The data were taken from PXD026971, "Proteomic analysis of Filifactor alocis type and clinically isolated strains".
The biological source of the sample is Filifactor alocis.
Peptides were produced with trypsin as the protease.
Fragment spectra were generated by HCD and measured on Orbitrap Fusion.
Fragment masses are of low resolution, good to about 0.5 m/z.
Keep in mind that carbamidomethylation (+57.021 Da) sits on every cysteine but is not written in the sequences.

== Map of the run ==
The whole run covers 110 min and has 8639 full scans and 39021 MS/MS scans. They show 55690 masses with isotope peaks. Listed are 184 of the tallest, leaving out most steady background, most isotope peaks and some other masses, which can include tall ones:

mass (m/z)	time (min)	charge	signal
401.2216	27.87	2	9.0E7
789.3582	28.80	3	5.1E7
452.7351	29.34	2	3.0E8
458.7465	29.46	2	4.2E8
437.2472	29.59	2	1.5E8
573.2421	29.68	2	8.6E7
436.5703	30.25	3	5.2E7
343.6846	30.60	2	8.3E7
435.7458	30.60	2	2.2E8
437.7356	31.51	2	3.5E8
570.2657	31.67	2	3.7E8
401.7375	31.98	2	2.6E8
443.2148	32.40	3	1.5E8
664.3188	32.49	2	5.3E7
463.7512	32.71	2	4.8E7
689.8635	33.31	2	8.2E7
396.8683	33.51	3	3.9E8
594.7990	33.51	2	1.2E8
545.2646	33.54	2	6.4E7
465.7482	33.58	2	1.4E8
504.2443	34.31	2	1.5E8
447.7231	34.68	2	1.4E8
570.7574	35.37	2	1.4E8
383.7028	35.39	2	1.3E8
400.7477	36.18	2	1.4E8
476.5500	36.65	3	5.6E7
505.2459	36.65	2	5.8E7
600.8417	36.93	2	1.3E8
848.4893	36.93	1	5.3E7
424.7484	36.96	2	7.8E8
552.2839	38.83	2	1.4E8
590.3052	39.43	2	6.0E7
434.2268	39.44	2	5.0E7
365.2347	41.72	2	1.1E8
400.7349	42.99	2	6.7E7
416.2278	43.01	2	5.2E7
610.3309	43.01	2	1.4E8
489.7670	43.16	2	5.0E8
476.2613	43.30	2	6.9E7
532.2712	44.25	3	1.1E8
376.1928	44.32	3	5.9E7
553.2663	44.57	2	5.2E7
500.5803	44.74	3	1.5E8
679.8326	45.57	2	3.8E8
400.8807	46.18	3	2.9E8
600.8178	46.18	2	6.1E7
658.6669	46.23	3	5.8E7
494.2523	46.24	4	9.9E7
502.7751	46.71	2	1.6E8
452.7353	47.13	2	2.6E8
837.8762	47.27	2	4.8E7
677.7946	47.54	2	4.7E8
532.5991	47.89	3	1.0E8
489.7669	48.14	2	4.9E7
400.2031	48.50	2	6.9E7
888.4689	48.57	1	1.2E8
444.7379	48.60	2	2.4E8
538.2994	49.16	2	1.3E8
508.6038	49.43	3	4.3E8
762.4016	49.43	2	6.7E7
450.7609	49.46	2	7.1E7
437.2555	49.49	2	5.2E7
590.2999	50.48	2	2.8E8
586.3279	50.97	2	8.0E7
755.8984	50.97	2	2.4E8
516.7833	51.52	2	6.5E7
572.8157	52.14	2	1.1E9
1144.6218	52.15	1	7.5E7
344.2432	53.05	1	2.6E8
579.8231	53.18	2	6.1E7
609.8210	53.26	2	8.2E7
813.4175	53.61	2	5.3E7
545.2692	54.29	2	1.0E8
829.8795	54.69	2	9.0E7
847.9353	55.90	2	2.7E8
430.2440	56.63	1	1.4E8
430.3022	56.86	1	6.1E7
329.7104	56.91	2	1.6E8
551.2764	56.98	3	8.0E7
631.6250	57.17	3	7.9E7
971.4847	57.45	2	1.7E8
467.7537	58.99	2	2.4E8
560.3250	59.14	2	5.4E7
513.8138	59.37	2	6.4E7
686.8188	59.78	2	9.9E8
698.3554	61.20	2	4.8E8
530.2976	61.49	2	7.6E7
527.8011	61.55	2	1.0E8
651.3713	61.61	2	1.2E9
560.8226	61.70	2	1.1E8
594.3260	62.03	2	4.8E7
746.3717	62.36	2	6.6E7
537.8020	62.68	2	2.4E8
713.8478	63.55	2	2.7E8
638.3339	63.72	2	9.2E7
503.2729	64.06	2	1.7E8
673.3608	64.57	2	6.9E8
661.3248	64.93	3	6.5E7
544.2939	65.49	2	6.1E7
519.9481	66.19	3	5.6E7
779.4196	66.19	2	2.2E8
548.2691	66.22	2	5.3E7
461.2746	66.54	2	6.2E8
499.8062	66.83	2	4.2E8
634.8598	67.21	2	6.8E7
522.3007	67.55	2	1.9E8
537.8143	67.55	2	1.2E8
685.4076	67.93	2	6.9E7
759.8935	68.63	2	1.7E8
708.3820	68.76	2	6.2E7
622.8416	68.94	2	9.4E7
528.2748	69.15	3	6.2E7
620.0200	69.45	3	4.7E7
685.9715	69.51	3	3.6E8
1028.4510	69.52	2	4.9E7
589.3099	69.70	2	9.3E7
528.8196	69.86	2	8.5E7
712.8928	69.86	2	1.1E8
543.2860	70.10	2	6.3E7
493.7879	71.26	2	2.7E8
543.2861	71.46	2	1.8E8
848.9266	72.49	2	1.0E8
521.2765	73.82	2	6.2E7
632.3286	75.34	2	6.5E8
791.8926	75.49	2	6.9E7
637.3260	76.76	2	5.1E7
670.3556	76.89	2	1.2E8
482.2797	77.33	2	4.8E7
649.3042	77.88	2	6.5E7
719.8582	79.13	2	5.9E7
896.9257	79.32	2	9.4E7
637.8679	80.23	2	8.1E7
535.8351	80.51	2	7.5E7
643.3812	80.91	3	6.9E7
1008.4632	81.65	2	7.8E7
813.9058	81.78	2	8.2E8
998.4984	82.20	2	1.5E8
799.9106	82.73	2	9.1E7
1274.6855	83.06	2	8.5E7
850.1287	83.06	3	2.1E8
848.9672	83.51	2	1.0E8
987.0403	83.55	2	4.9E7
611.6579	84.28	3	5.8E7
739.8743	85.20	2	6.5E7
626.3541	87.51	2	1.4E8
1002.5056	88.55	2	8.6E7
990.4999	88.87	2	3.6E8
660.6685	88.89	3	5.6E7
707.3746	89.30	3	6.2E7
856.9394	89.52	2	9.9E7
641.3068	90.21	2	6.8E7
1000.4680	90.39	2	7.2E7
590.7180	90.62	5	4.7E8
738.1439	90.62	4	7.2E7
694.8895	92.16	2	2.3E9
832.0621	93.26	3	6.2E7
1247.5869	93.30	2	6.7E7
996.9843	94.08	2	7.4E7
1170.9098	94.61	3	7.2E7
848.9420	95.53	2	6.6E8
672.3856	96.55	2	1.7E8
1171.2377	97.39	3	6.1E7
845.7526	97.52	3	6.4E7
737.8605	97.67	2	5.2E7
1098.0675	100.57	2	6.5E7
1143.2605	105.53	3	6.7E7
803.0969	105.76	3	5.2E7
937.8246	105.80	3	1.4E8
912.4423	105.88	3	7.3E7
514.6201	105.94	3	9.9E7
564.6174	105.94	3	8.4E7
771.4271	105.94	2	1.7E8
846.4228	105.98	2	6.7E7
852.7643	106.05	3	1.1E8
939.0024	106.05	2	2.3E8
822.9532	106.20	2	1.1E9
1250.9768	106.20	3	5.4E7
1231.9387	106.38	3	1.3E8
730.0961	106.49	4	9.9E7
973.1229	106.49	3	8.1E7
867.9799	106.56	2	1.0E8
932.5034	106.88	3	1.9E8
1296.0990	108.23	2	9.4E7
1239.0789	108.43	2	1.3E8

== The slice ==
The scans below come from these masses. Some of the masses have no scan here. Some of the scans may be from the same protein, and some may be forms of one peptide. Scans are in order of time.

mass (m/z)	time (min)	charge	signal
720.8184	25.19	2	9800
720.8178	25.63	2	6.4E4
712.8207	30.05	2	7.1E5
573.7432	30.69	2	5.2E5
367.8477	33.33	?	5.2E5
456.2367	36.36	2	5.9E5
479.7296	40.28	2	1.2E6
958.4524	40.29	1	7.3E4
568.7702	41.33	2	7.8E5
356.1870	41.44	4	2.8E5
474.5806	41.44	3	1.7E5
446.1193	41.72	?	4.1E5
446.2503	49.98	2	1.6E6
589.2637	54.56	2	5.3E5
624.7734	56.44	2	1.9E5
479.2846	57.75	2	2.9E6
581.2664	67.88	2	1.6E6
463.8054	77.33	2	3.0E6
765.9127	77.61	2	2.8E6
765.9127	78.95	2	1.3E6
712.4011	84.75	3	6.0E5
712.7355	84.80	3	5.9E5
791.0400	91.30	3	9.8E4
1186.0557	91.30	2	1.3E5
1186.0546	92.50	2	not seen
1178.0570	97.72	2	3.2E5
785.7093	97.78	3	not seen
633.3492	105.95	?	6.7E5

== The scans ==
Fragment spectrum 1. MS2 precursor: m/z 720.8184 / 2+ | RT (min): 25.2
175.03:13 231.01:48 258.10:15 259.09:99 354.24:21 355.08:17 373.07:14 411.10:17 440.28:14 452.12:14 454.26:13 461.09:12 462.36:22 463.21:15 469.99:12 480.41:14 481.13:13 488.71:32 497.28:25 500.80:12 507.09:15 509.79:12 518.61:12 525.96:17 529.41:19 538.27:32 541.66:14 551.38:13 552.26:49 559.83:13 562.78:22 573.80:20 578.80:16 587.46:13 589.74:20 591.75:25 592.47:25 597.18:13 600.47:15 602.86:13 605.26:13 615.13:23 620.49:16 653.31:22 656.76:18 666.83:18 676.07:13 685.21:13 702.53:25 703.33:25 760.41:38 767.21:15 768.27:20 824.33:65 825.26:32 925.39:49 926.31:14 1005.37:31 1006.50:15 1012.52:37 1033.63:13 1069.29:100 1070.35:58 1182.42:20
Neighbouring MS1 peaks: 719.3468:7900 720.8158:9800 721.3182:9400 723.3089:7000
Assigned peaks:
552.26: y5
653.31: y6 +T
767.21: y7 +N
824.33: y8 +G
925.39: y9 +T
1012.52: y10 +S
1069.29: y11 +G
1182.42: y12 +I
591.75: y12(2+)
259.09: b2 +EE
354.24: b3-18
411.10: b4-18
231.01: a2
825.26: y8 13C
926.31: y9 13C
1070.35: y11 13C
Peptide matches:
  EEIGSTGNTGM[Oxidation]NSK (99%)
From: M18 family aminopeptidase (HMPREF0389_00449, D6GS92)

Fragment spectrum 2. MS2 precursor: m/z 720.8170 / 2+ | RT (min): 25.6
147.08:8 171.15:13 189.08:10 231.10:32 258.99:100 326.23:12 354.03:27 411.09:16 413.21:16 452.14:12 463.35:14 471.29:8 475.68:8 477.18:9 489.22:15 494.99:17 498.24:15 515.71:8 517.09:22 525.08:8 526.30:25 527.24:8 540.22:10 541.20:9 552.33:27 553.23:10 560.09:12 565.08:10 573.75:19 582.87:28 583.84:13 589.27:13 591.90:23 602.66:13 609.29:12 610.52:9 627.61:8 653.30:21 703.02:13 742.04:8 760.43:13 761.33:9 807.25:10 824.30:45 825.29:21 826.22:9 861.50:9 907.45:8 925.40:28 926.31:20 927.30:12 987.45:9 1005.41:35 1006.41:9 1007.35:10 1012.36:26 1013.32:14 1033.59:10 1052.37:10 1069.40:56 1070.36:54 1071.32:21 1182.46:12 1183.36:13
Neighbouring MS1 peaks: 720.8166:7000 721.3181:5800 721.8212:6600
Same precursor as scan 1 and at about the same time. Recurring here: that scan's y5, y6, y8, y9, y10, y11, y12 and y12(2+).
Assigned peaks:
147.08: y1 +K
552.33: y5
653.30: y6 +T
824.30: y8 +GN
925.40: y9 +T
463.35: y9(2+)
1012.36: y10 +S
1069.40: y11 +G
1182.46: y12 +I
591.90: y12(2+)
258.99: b2 +EE
477.18: y4-18
807.25: y8-17
907.45: y9-18
1052.37: y11-17
354.03: b3-18
411.09: b4-18
498.24: b5-18
231.10: a2
589.27: a6
553.23: y5 13C
825.29: y8 13C
926.31: y9 13C
1013.32: y10 13C
Peptide matches:
  EEIGSTGNTGM[Oxidation]NSK (99%)
From: M18 family aminopeptidase (HMPREF0389_00449, D6GS92)

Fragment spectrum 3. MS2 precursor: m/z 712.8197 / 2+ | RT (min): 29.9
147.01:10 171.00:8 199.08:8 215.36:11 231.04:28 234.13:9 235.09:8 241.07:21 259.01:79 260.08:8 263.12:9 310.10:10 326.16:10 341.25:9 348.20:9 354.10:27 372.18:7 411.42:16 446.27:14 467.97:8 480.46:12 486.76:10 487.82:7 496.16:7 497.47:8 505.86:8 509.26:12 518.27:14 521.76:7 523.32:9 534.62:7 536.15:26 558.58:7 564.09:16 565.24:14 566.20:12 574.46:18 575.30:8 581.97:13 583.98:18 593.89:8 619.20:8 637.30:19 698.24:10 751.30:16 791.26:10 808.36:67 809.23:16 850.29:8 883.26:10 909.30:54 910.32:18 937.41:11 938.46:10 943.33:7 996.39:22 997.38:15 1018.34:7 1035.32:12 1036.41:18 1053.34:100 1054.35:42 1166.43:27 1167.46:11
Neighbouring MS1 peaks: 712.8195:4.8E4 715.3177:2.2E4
Relative to scan 2, this peptide measures about 15.99 Da lighter. Shared peaks include scan 2's b2 and y1. Moved by the same mass: scan 2's y5 to 536.15, y6 to 637.30, y8 to 808.36, y9 to 909.30, y10 to 996.39.
Assigned peaks:
147.01: y1 +K
234.13: y2 +S
348.20: y3 +N
536.15: y5 +GM
637.30: y6 +T
751.30: y7 +N
808.36: y8 +G
909.30: y9 +T
996.39: y10 +S
1053.34: y11 +G
1166.43: y12 +I
583.98: y12(2+)
259.01: b2 +EE
372.18: b3 +I
619.20: y6-18
791.26: y8-17
1036.41: y11-17
241.07: b2-18
354.10: b3-18
231.04: a2
518.27: y5-18 or y11-18(2+)
809.23: y8 13C
910.32: y9 13C
997.38: y10 13C
1054.35: y11 13C
1167.46: y12 13C
Peptide matches:
  EEIGSTGNTGMNSK (99%)
From: M18 family aminopeptidase (HMPREF0389_00449, D6GS92)

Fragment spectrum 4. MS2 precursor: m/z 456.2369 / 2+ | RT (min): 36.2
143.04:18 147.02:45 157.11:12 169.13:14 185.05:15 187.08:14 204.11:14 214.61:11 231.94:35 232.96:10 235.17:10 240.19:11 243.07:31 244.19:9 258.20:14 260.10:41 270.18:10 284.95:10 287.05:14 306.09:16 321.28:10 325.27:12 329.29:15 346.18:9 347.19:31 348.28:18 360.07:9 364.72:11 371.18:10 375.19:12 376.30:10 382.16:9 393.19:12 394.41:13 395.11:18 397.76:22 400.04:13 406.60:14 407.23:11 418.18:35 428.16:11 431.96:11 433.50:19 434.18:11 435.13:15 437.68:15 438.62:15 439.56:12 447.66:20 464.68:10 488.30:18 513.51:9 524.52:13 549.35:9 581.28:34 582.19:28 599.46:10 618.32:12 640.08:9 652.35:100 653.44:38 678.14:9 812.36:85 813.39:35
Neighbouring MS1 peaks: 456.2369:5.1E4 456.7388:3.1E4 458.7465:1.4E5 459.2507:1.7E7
Assigned peaks:
147.02: y1 +K
347.19: y3 +SL
418.18: y4 +A
581.28: y5 +Y
652.35: y6 +A
812.36: y7 +C
231.94: a2
260.10: b2 or y2
653.44: y6 13C
813.39: y7 13C
Peptide matches:
  VCAYASLK (98%)
From: M18 family aminopeptidase (HMPREF0389_00449, D6GS92)

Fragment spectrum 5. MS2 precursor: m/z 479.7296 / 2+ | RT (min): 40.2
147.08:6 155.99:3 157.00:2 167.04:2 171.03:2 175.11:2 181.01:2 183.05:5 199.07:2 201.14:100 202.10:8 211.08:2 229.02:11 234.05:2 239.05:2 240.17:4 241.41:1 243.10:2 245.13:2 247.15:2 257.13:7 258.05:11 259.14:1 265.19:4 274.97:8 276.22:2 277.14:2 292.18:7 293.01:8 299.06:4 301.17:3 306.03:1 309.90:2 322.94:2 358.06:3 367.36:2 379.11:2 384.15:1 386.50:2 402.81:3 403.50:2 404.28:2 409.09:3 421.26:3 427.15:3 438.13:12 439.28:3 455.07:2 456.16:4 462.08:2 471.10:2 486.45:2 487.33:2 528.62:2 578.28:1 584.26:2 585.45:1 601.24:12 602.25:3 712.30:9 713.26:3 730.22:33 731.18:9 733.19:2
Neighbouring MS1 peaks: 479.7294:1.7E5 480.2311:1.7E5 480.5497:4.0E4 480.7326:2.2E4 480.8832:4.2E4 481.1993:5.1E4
Assigned peaks:
147.08: y1 +K
274.97: y2 +Q
438.13: y3 +Y
601.24: y4 +Y
301.17: y4(2+)
730.22: y5 +E
229.02: b2 +DI
358.06: b3 +E
257.13: y2-18
258.05: y2-17
584.26: y4-17
712.30: y5-18
211.08: b2-18
201.14: a2
439.28: y3 13C
602.25: y4 13C
731.18: y5 13C
Peptide matches:
  DIEYYQK (99%)
From: M18 family aminopeptidase (HMPREF0389_00449, D6GS92)

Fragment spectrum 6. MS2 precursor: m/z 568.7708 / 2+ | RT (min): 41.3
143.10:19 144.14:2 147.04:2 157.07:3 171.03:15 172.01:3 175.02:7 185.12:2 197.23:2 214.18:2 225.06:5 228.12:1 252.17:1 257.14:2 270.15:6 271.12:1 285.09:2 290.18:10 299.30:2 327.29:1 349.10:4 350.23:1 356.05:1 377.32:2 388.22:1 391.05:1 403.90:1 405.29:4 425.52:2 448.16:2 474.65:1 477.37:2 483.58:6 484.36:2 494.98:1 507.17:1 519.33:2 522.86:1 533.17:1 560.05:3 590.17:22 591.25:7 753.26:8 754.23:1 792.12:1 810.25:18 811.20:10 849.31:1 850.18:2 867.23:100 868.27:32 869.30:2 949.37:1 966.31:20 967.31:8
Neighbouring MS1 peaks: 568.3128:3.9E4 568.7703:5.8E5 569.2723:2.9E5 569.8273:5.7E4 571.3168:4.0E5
Assigned peaks:
175.02: y1 +R
290.18: y2 +D
405.29: y3 +D
590.17: y5 +GQ
753.26: y6 +Y
810.25: y7 +G
867.23: y8 +G
966.31: y9 +V
483.58: y9(2+)
171.03: b2 +GL
270.15: b3 +V
157.07: y1-18
143.10: a2
591.25: y5 13C
754.23: y6 13C
811.20: y7 13C
868.27: y8 13C
967.31: y9 13C
Peptide matches:
  GLVGGYGQDDR (99%)
From: M18 family aminopeptidase (HMPREF0389_00449, D6GS92)

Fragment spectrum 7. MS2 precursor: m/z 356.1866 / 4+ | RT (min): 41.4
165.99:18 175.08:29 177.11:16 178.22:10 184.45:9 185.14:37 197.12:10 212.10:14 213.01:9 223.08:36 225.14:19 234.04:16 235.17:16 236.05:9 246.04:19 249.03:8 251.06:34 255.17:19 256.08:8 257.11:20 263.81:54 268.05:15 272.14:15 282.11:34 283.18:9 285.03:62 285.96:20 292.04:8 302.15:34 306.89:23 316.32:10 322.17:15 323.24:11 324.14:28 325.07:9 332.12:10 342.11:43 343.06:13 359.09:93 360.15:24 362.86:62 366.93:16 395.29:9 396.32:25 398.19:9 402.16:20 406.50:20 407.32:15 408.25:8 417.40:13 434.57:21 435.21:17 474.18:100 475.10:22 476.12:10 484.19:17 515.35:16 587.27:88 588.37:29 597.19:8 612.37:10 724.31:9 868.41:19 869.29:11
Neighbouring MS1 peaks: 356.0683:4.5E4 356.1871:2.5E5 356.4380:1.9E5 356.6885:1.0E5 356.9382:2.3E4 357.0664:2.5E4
Assigned peaks:
175.08: y1 +R
272.14: y2 +P
359.09: y3 +S
474.18: y4 +D
587.27: y5 +I
724.31: y6 +H
362.86: y6(2+)
868.41: y8 +GS
435.21: y8(2+)
484.19: y9(2+) +V
342.11: b3 +GFH
324.14: b3-18
177.11: a2
406.50: y7(2+) or y11(3+)
360.15: y3 13C
475.10: y4 13C
588.37: y5 13C
869.29: y8 13C
Peptide matches:
  GFHLVGSHIDSPR (99%)
From: M18 family aminopeptidase (HMPREF0389_00449, D6GS92)

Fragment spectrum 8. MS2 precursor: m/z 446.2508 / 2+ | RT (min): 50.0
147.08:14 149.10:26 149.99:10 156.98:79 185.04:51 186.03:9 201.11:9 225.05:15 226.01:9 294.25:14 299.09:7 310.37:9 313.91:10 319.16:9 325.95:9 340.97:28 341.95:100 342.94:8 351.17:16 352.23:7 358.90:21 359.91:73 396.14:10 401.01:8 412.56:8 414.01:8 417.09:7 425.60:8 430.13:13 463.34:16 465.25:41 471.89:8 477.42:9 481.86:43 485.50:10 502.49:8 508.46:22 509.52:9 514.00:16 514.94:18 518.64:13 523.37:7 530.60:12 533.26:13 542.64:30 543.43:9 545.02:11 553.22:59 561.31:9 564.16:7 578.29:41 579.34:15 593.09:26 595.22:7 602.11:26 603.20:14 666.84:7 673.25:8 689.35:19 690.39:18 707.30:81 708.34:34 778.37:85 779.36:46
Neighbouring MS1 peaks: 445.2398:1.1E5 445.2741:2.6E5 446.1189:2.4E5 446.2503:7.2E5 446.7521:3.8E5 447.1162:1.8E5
Assigned peaks:
147.08: y1 +K
294.25: y2 +F
351.17: y3 +G
465.25: y4 +N
578.29: y5 +L
707.30: y6 +E
778.37: y7 +A
185.04: b2 +LA
561.31: y5-17
689.35: y6-18
523.37: b5-18
156.98: a2
579.34: y5 13C
708.34: y6 13C
779.36: y7 13C
Peptide matches:
  LAELNGFK (99%)
From: M18 family aminopeptidase (HMPREF0389_00449, D6GS92)

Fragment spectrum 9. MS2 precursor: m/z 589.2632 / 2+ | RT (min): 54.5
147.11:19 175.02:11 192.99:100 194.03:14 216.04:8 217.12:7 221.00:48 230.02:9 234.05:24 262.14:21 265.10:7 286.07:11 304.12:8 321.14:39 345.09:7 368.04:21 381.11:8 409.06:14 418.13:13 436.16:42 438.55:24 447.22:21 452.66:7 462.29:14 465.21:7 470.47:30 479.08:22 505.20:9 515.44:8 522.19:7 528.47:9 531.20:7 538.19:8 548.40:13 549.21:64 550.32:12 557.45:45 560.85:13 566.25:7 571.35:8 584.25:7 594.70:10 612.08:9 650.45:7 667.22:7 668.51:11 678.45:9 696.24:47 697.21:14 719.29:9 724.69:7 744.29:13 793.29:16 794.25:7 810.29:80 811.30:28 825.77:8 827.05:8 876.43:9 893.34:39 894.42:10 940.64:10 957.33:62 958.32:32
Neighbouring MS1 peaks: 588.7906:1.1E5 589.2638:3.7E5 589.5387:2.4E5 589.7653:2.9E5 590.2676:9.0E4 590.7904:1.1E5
Assigned peaks:
147.11: y1 +K
234.05: y2 +S
321.14: y3 +S
436.16: y4 +D
549.21: y5 +L
696.24: y6 +F
810.29: y7 +N
957.33: y8 +M[Oxidation]
479.08: y8(2+)
560.85: y9(2+) +Y
221.00: b2 +GY
368.04: b3 +M[Oxidation]
216.04: y2-18
304.12: y3-17
418.13: y4-18
531.20: y5-18
793.29: y7-17
612.08: b5-17
192.99: a2
550.32: y5 13C
697.21: y6 13C
794.25: y7-17 13C
811.30: y7 13C
958.32: y8 13C
Peptide matches:
  GYM[Oxidation]NFLDSSK (99%)
From: M18 family aminopeptidase (HMPREF0389_00449, D6GS92)

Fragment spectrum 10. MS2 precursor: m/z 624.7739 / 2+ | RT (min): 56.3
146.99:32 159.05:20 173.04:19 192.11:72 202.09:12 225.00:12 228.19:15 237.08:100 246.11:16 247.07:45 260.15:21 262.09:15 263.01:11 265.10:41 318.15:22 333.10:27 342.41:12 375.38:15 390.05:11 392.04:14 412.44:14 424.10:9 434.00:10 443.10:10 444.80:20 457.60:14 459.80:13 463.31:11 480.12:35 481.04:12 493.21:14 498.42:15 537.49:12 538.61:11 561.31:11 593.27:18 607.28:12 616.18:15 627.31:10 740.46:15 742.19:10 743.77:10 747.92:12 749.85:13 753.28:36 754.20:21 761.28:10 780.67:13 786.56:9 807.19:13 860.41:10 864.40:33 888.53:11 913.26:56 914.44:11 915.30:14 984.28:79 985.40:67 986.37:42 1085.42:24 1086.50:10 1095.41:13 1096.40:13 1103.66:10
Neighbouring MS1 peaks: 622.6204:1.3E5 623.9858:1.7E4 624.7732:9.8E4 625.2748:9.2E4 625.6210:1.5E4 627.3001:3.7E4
Assigned peaks:
146.99: y1 +K
262.09: y2 +D
333.10: y3 +A
480.12: y4 +F
593.27: y5 +L
753.28: y6 +C
913.26: y7 +C
984.28: y8 +A
1085.42: y9 +T
265.10: b2 +YT
247.07: b2-18
318.15: b3-18
237.08: a2
481.04: y4 13C
754.20: y6 13C
914.44: y7 13C
1086.50: y9 13C
Peptide matches:
  YTACCLFADK (99%)
From: M18 family aminopeptidase (HMPREF0389_00449, D6GS92)

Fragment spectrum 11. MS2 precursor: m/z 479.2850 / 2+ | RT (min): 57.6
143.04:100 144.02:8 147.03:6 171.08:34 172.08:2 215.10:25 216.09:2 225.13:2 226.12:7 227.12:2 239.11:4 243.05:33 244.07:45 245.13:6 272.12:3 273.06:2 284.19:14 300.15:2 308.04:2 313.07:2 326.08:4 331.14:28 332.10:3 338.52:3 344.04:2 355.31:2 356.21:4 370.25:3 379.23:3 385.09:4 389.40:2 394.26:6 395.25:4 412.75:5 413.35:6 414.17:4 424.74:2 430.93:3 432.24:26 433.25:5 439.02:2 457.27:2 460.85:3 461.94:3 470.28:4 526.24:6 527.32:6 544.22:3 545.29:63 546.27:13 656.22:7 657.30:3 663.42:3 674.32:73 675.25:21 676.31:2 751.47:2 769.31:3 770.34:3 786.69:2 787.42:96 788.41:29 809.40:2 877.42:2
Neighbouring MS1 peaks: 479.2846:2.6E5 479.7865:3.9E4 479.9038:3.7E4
Assigned peaks:
147.03: y1 +K
244.07: y2 +P
331.14: y3 +S
432.24: y4 +T
545.29: y5 +I
674.32: y6 +E
787.42: y7 +L
171.08: b2 +GI
284.19: b3 +L
413.35: b4 +E
526.24: b5 +I
226.12: y2-18
527.32: y5-18
769.31: y7-18
143.04: a2
470.28: precursor-18(2+)
433.25: y4 13C
546.27: y5 13C
675.25: y6 13C
788.41: y7 13C
Peptide matches:
  GILEITSPK (99%)
From: M18 family aminopeptidase (HMPREF0389_00449, D6GS92)

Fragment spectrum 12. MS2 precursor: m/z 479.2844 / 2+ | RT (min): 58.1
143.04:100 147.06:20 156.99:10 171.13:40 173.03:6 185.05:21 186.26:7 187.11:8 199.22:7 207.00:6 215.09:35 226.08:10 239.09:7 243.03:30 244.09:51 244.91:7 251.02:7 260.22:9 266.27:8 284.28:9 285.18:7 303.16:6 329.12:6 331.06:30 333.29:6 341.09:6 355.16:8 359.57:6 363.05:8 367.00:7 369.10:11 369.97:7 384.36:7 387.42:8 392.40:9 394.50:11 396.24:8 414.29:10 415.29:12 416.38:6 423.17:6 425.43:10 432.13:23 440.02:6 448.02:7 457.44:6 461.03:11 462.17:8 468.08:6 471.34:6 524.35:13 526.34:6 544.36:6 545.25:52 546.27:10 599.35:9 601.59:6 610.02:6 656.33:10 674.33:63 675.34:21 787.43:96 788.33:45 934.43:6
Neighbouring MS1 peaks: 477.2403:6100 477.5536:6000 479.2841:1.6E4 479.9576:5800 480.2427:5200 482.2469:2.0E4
Same precursor as scan 11 and at about the same time. Shared peaks include scan 11's b5, y1, y2, y3, y4, y5, y6 and y7.
Assigned peaks:
147.06: y1 +K
244.09: y2 +P
331.06: y3 +S
432.13: y4 +T
545.25: y5 +I
674.33: y6 +E
787.43: y7 +L
394.50: y7(2+)
171.13: b2 +GI
284.28: b3 +L
526.34: b5 +EI
226.08: y2-18
656.33: y6-18
266.27: b3-18
143.04: a2
599.35: a6
546.27: y5 13C
675.34: y6 13C
788.33: y7 13C
Peptide matches:
  GILEITSPK (99%)
From: M18 family aminopeptidase (HMPREF0389_00449, D6GS92)

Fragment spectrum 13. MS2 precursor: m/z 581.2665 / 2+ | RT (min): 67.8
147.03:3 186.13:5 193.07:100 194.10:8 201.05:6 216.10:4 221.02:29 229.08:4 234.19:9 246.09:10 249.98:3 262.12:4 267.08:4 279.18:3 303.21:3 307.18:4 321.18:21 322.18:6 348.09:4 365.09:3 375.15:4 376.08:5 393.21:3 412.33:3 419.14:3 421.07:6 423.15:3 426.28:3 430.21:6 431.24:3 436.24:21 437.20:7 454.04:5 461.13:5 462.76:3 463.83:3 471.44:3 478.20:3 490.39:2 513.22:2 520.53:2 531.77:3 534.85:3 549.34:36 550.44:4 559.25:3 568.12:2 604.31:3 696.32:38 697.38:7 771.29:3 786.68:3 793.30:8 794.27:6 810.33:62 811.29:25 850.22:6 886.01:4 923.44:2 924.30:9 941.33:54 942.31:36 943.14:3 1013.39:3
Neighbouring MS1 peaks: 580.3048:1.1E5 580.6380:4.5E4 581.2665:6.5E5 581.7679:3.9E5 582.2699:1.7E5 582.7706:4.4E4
Against scan 9, this peptide measures about 15.99 Da lighter. The peaks in common include that scan's b2, y1, y2, y3, y4, y5, y6 and y7. Moved by the same mass: scan 9's y8 to 941.33.
Assigned peaks:
147.03: y1 +K
234.19: y2 +S
321.18: y3 +S
436.24: y4 +D
549.34: y5 +L
696.32: y6 +F
810.33: y7 +N
941.33: y8 +M
221.02: b2 +GY
216.10: y2-18
303.21: y3-18
419.14: y4-17
923.44: y8-18
924.30: y8-17
193.07: a2
437.20: y4 13C
550.44: y5 13C
697.38: y6 13C
811.29: y7 13C
942.31: y8 13C
Peptide matches:
  GYMNFLDSSK (99%)
From: M18 family aminopeptidase (HMPREF0389_00449, D6GS92)

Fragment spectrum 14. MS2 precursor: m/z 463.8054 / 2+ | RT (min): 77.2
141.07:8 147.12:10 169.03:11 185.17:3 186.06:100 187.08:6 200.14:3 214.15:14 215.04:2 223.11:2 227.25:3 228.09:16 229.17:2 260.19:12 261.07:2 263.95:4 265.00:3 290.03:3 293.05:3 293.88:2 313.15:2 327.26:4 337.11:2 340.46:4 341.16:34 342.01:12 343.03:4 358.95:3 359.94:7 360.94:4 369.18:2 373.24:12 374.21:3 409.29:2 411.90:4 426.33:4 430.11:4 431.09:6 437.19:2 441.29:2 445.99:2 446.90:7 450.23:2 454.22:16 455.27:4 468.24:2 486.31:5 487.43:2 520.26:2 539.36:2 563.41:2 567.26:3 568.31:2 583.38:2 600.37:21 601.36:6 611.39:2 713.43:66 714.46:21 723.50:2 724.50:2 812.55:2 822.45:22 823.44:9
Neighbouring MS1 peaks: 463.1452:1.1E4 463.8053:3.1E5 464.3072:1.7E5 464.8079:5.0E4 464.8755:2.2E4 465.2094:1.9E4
Assigned peaks:
147.12: y1 +K
260.19: y2 +L
373.24: y3 +L
486.31: y4 +I
600.37: y5 +N
713.43: y6 +L
214.15: b2 +NV
327.26: b3 +L
583.38: y5-17
186.06: a2
374.21: y3 13C
487.43: y4 13C
601.36: y5 13C
714.46: y6 13C
Peptide matches:
  NVLNILLK (98%)
From: M18 family aminopeptidase (HMPREF0389_00449, D6GS92)

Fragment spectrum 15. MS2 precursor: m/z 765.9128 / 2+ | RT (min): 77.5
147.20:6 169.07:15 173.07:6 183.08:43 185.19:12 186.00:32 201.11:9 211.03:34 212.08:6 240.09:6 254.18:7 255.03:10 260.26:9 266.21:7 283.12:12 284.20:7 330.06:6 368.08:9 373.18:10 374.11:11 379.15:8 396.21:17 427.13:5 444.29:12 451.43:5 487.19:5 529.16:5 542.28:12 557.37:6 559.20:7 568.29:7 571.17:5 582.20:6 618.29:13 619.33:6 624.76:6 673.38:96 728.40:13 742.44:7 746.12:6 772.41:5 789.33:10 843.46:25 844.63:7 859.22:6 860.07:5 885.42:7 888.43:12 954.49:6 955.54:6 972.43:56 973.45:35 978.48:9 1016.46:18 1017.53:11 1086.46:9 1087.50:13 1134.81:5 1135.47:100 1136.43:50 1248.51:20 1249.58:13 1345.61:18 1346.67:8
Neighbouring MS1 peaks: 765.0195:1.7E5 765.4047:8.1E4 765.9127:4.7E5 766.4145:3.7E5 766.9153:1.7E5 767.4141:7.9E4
Assigned peaks:
147.20: y1 +K
260.26: y2 +L
373.18: y3 +L
444.29: y4 +A
557.37: y5 +L
728.40: y7 +GN
843.46: y8 +D
972.43: y9 +E
1135.47: y10 +Y
568.29: y10(2+)
1248.51: y11 +L
624.76: y11(2+)
1345.61: y12 +P
673.38: y12(2+)
186.00: b2 +AN
283.12: b3 +P
396.21: b4 +L
559.20: b5 +Y
1087.50: b10
954.49: y9-18
169.07: b2-17
379.15: b4-17
542.28: b5-17
255.03: a3
368.08: a4
844.63: y8 13C
973.45: y9 13C
1136.43: y10 13C
1249.58: y11 13C
1346.67: y12 13C
Peptide matches:
  ANPLYEDGNLALLK (99%)
From: M18 family aminopeptidase (HMPREF0389_00449, D6GS92)

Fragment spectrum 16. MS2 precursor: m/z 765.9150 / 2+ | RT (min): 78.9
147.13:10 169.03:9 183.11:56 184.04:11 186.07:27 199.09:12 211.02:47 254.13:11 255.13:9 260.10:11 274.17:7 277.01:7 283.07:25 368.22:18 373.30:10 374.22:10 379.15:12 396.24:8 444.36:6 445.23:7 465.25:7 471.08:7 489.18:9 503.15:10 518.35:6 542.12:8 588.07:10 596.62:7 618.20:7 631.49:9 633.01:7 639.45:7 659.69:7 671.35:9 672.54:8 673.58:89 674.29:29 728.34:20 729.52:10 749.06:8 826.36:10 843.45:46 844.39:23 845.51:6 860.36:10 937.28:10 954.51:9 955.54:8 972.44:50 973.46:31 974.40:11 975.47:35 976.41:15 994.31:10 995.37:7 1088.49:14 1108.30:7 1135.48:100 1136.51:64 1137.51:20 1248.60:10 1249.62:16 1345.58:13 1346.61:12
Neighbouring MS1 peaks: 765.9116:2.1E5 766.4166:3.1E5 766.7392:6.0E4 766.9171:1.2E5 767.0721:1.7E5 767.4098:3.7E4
Same precursor as scan 15. Shared peaks include scan 15's y4, y7, y8, y9, y10, y11, y12 and y12(2+).
Assigned peaks:
147.13: y1 +K
260.10: y2 +L
373.30: y3 +L
444.36: y4 +A
671.35: y6 +NL
728.34: y7 +G
843.45: y8 +D
972.44: y9 +E
1135.48: y10 +Y
1248.60: y11 +L
1345.58: y12 +P
673.58: y12(2+)
186.07: b2 +AN
283.07: b3 +P
396.24: b4 +L
860.36: b8
826.36: y8-17
954.51: y9-18
169.03: b2-17
379.15: b4-17
542.12: b5-17
368.22: a4
729.52: y7 13C
844.39: y8 13C
973.46: y9 13C
1136.51: y10 13C
1346.61: y12 13C
Peptide matches:
  ANPLYEDGNLALLK (99%)
From: M18 family aminopeptidase (HMPREF0389_00449, D6GS92)

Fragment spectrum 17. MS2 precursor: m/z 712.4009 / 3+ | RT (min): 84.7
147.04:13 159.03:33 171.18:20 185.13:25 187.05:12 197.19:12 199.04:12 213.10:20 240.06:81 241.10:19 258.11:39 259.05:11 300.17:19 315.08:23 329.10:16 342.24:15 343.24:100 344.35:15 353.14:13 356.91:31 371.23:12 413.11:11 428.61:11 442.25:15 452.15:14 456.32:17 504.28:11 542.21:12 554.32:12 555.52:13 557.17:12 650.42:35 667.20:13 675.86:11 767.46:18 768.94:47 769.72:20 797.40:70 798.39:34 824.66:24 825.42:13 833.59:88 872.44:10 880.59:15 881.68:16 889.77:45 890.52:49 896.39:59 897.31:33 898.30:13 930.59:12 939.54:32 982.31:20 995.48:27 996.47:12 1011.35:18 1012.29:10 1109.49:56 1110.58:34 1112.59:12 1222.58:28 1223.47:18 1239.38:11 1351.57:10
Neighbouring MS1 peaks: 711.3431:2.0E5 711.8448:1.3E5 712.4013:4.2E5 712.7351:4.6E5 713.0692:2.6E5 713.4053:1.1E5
Assigned peaks:
147.04: y1 +K
343.24: y3 +PV
456.32: y4 +I
650.42: y6 +GH
797.40: y7 +F
896.39: y8 +V
995.48: y9 +V
1109.49: y10 +N
555.52: y10(2+)
1222.58: y11 +L
675.86: y12(2+) +Q
768.94: y14(2+) +GE
833.59: y15(2+) +E
889.77: y16(2+) +L
939.54: y17(2+) +V
159.03: b2 +AS
258.11: b3 +V
356.91: b4 +V
1239.38: b12
930.59: y17-18(2+)
240.06: b3-18
452.15: b5-18
442.25: a5
329.10: a4 or b7(2+)
798.39: y7 13C
897.31: y8 13C
996.47: y9 13C
1110.58: y10 13C
1223.47: y11 13C
Peptide matches:
  ASVVLEGEQLNVVFGHIPVK (99%)
From: M18 family aminopeptidase (HMPREF0389_00449, D6GS92)

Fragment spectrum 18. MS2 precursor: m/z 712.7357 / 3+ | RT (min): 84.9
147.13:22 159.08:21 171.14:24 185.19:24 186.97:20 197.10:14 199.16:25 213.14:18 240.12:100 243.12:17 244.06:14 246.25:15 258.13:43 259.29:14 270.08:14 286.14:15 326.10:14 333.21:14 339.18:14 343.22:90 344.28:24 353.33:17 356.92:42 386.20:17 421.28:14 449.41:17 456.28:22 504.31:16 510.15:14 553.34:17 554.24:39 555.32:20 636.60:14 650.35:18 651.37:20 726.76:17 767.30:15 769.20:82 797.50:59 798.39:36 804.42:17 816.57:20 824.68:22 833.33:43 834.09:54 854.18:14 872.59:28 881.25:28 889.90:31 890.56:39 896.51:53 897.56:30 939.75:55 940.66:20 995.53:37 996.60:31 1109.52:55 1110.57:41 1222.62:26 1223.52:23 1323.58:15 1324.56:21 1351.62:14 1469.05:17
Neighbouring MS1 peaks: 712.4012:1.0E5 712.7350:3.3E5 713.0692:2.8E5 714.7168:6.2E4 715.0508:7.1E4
Assigned peaks:
147.13: y1 +K
246.25: y2 +V
343.22: y3 +P
456.28: y4 +I
650.35: y6 +GH
797.50: y7 +F
896.51: y8 +V
995.53: y9 +V
1109.52: y10 +N
769.20: y14(2+)
833.33: y15(2+) +E
889.90: y16(2+) +L
939.75: y17(2+) +V
159.08: b2 +AS
258.13: b3 +V
240.12: b3-18
339.18: b4-18
767.30: b8-18
326.10: y3-17 or y6(2+)
1222.62: y11 or b12-17
798.39: y7 13C
897.56: y8 13C
1110.57: y10 13C
Peptide matches:
  ASVVLEGEQLNVVFGHIPVK as its M+1 isotope (99%)
From: M18 family aminopeptidase (HMPREF0389_00449, D6GS92)

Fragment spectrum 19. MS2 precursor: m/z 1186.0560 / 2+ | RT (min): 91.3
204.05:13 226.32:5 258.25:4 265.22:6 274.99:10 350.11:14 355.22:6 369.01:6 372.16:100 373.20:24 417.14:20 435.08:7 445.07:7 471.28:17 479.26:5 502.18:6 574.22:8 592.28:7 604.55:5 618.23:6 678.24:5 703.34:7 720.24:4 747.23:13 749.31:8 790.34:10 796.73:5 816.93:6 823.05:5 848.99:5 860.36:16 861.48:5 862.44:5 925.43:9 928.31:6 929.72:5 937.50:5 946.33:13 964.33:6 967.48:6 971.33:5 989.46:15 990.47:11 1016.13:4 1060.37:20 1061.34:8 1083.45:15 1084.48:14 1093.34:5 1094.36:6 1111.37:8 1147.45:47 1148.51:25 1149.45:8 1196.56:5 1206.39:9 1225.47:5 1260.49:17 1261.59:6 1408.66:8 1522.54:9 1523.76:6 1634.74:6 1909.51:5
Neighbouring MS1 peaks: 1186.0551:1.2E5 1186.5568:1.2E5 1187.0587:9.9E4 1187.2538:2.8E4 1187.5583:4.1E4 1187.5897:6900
Assigned peaks:
204.05: y2 +GK
372.16: y4 +PA
471.28: y5 +V
618.23: y6 +M[Oxidation]
747.23: y7 +E
860.36: y8 +I
989.46: y9 +E
1060.37: y10 +A
1147.45: y11 +S
1260.49: y12 +L
1522.54: y14 +DF
350.11: b3 +EYG
592.28: b5 +IE
964.33: b8 +EQD
1111.37: b9 +F
258.25: y3-17
355.22: y4-17
971.33: y9-18
816.93: y15-18(2+)
445.07: b4-18
703.34: b6-18
946.33: b8-18
1093.34: b9-18
1094.36: b9-17
1206.39: b10-18
265.22: a2
435.08: a4
1083.45: a9
1196.56: a10
274.99: y3 or b2-18
574.22: b5-18 or y11(2+)
373.20: y4 13C
861.48: y8 13C
990.47: y9 13C
1061.34: y10 13C
1148.51: y11 13C
1261.59: y12 13C
Peptide matches:
  EYGIEEQDFLSAEIEM[Oxidation]VPAGK (99%)
From: M18 family aminopeptidase (HMPREF0389_00449, D6GS92)

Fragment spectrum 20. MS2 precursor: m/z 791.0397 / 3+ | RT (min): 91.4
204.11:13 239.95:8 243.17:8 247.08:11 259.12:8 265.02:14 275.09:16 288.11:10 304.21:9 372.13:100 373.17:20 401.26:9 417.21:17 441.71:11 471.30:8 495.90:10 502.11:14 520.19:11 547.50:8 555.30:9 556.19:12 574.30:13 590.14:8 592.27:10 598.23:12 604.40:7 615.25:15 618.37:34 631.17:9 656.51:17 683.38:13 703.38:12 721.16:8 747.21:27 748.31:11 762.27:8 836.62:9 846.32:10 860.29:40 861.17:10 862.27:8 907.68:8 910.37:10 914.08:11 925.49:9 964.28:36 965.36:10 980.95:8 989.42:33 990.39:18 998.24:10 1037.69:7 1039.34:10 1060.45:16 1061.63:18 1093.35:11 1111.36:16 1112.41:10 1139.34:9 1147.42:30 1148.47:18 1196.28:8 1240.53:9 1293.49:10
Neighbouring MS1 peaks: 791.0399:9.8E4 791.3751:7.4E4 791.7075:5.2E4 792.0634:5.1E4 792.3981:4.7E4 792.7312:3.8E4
The same neutral mass as scan 19, at another charge and at about the same time. Recurring here: that scan's y4, y5, y6, y7, y8, y9, y10 and y11.
Assigned peaks:
204.11: y2 +GK
275.09: y3 +A
372.13: y4 +P
471.30: y5 +V
618.37: y6 +M[Oxidation]
747.21: y7 +E
860.29: y8 +I
989.42: y9 +E
1060.45: y10 +A
1147.42: y11 +S
574.30: y11(2+)
762.27: y14(2+) +DFL
592.27: b5
721.16: b6 +E
964.28: b8 +QD
1111.36: b9 +F
656.51: b11(2+) +LS
1093.35: b9-18
1293.49: b11-18
265.02: a2
373.17: y4 13C
748.31: y7 13C
861.17: y8 13C
965.36: b8 13C
990.39: y9 13C
1112.41: b9 13C
1148.47: y11 13C
Peptide matches:
  EYGIEEQDFLSAEIEM[Oxidation]VPAGK (99%)
From: M18 family aminopeptidase (HMPREF0389_00449, D6GS92)

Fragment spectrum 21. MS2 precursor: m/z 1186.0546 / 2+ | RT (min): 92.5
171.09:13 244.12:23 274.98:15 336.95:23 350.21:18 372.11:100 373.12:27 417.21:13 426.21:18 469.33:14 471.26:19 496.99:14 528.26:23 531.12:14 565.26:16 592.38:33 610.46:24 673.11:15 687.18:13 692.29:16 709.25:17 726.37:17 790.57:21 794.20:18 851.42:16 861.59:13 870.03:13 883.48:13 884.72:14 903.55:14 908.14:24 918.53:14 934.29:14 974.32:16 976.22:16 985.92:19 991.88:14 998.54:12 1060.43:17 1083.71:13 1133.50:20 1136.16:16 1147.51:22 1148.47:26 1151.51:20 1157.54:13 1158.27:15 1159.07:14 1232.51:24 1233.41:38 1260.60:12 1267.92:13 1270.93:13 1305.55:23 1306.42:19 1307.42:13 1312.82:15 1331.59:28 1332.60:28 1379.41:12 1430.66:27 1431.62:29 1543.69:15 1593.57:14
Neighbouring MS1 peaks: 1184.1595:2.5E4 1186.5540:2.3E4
The same neutral mass as scan 20, in a different charge state. The peaks in common include that scan's b5, y4, y5, y10 and y11.
Assigned peaks:
372.11: y4
471.26: y5 +V
1060.43: y10
1147.51: y11 +S
1260.60: y12 +L
350.21: b3 +EYG
592.38: b5 +IE
274.98: b2-18 or y3
373.12: y4 13C
Peptide matches:
  EYGIEEQDFLSAEIEM[Oxidation]VPAGK (90%)
From: M18 family aminopeptidase (HMPREF0389_00449, D6GS92)

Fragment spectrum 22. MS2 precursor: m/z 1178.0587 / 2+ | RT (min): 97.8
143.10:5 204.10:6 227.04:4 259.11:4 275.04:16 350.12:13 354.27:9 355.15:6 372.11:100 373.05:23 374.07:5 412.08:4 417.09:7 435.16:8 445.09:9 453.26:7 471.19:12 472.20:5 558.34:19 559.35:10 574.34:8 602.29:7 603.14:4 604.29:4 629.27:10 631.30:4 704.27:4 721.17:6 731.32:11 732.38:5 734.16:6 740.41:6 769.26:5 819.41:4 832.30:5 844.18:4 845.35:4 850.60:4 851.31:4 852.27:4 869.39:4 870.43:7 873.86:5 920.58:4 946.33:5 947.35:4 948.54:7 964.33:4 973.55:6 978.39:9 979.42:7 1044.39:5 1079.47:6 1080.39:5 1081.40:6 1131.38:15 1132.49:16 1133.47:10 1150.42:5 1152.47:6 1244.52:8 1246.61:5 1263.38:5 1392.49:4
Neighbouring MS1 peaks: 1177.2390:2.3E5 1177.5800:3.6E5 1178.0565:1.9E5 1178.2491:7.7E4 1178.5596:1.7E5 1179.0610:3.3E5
Compared with scan 21, the neutral mass is about 15.99 Da lighter. The peaks in common include that scan's b3, y4 and y5. Shifted by that mass: that scan's y10 to 1044.39, y11 to 1131.38, y12 to 1244.52.
Assigned peaks:
204.10: y2 +GK
372.11: y4 +PA
471.19: y5 +V
602.29: y6 +M
731.32: y7 +E
1044.39: y10 +AEI
1131.38: y11 +S
1244.52: y12 +L
350.12: b3 +EYG
721.17: b6 +IEE
964.33: b8 +QD
453.26: y5-18
445.09: b4-18
832.30: b7-17
946.33: b8-18
435.16: a4
275.04: y3 or b2-18
373.05: y4 13C
472.20: y5 13C
732.38: y7 13C
Peptide matches:
  EYGIEEQDFLSAEIEMVPAGK (99%)
From: M18 family aminopeptidase (HMPREF0389_00449, D6GS92)

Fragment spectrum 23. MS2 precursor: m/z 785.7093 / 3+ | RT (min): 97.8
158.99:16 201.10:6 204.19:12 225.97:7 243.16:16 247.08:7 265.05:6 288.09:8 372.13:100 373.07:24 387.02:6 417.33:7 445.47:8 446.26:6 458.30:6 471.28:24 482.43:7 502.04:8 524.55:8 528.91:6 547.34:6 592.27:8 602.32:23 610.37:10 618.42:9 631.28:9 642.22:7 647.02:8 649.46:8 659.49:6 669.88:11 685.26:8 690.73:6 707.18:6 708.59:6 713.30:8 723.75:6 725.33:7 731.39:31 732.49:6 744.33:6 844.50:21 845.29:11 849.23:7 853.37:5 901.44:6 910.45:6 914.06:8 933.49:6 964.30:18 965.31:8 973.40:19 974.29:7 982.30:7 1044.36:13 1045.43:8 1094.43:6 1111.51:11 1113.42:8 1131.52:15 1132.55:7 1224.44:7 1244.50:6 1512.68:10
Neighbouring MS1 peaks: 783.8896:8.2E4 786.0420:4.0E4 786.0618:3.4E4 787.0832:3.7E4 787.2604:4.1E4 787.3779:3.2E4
The same neutral mass as scan 22, at another charge and at about the same time. The peaks in common include scan 22's y2, y4, y5, y6, y7, y10, y11 and y12.
Assigned peaks:
204.19: y2 +GK
372.13: y4 +PA
471.28: y5 +V
602.32: y6 +M
731.39: y7 +E
844.50: y8 +I
973.40: y9 +E
1044.36: y10 +A
1131.52: y11 +S
1244.50: y12 +L
592.27: b5
849.23: b7 +EQ
964.30: b8 +D
1111.51: b9 +F
1224.44: b10 +L
713.30: y7-18
1094.43: b9-17
265.05: a2
373.07: y4 13C
732.49: y7 13C
965.31: b8 13C
974.29: y9 13C
1045.43: y10 13C
1132.55: y11 13C
Peptide matches:
  EYGIEEQDFLSAEIEMVPAGK (99%)
From: M18 family aminopeptidase (HMPREF0389_00449, D6GS92)

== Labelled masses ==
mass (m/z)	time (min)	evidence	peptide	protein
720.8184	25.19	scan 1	EEIGSTGNTGM[Oxidation]NSK	M18 family aminopeptidase (D6GS92)
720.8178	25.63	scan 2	EEIGSTGNTGM[Oxidation]NSK	M18 family aminopeptidase (D6GS92)
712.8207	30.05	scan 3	EEIGSTGNTGMNSK	M18 family aminopeptidase (D6GS92)
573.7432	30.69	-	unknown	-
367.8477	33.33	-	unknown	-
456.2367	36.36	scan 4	VCAYASLK	M18 family aminopeptidase (D6GS92)
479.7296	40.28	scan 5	DIEYYQK	M18 family aminopeptidase (D6GS92)
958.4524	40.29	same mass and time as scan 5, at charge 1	DIEYYQK	M18 family aminopeptidase (D6GS92)
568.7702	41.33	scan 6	GLVGGYGQDDR	M18 family aminopeptidase (D6GS92)
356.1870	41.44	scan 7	GFHLVGSHIDSPR	M18 family aminopeptidase (D6GS92)
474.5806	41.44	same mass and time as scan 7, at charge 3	GFHLVGSHIDSPR	M18 family aminopeptidase (D6GS92)
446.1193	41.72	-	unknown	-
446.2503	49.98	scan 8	LAELNGFK	M18 family aminopeptidase (D6GS92)
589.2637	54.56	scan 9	GYM[Oxidation]NFLDSSK	M18 family aminopeptidase (D6GS92)
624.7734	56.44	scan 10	YTACCLFADK	M18 family aminopeptidase (D6GS92)
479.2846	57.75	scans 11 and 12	GILEITSPK	M18 family aminopeptidase (D6GS92)
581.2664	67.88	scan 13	GYMNFLDSSK	M18 family aminopeptidase (D6GS92)
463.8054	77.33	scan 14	NVLNILLK	M18 family aminopeptidase (D6GS92)
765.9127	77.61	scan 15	ANPLYEDGNLALLK	M18 family aminopeptidase (D6GS92)
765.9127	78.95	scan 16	ANPLYEDGNLALLK	M18 family aminopeptidase (D6GS92)
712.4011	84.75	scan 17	ASVVLEGEQLNVVFGHIPVK	M18 family aminopeptidase (D6GS92)
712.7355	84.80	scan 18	ASVVLEGEQLNVVFGHIPVK as its M+1 isotope	M18 family aminopeptidase (D6GS92)
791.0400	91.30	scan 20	EYGIEEQDFLSAEIEM[Oxidation]VPAGK	M18 family aminopeptidase (D6GS92)
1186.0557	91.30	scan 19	EYGIEEQDFLSAEIEM[Oxidation]VPAGK	M18 family aminopeptidase (D6GS92)
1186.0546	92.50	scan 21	EYGIEEQDFLSAEIEM[Oxidation]VPAGK	M18 family aminopeptidase (D6GS92)
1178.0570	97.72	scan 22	EYGIEEQDFLSAEIEMVPAGK	M18 family aminopeptidase (D6GS92)
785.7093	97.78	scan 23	EYGIEEQDFLSAEIEMVPAGK	M18 family aminopeptidase (D6GS92)
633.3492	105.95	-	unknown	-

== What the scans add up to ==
- Scans 1, 2, 3, 4, 5, 6, 7, 8, 9, 10, 11, 12, 13, 14, 15, 16, 17, 18, 19, 20, 21, 22 and 23: 13 peptides of M18 family aminopeptidase (HMPREF0389_00449, D6GS92). These scans cover residues 24-33, 45-59, 91-103, 108-121, 182-201, 211-239 and 248-299 of its 455 residues.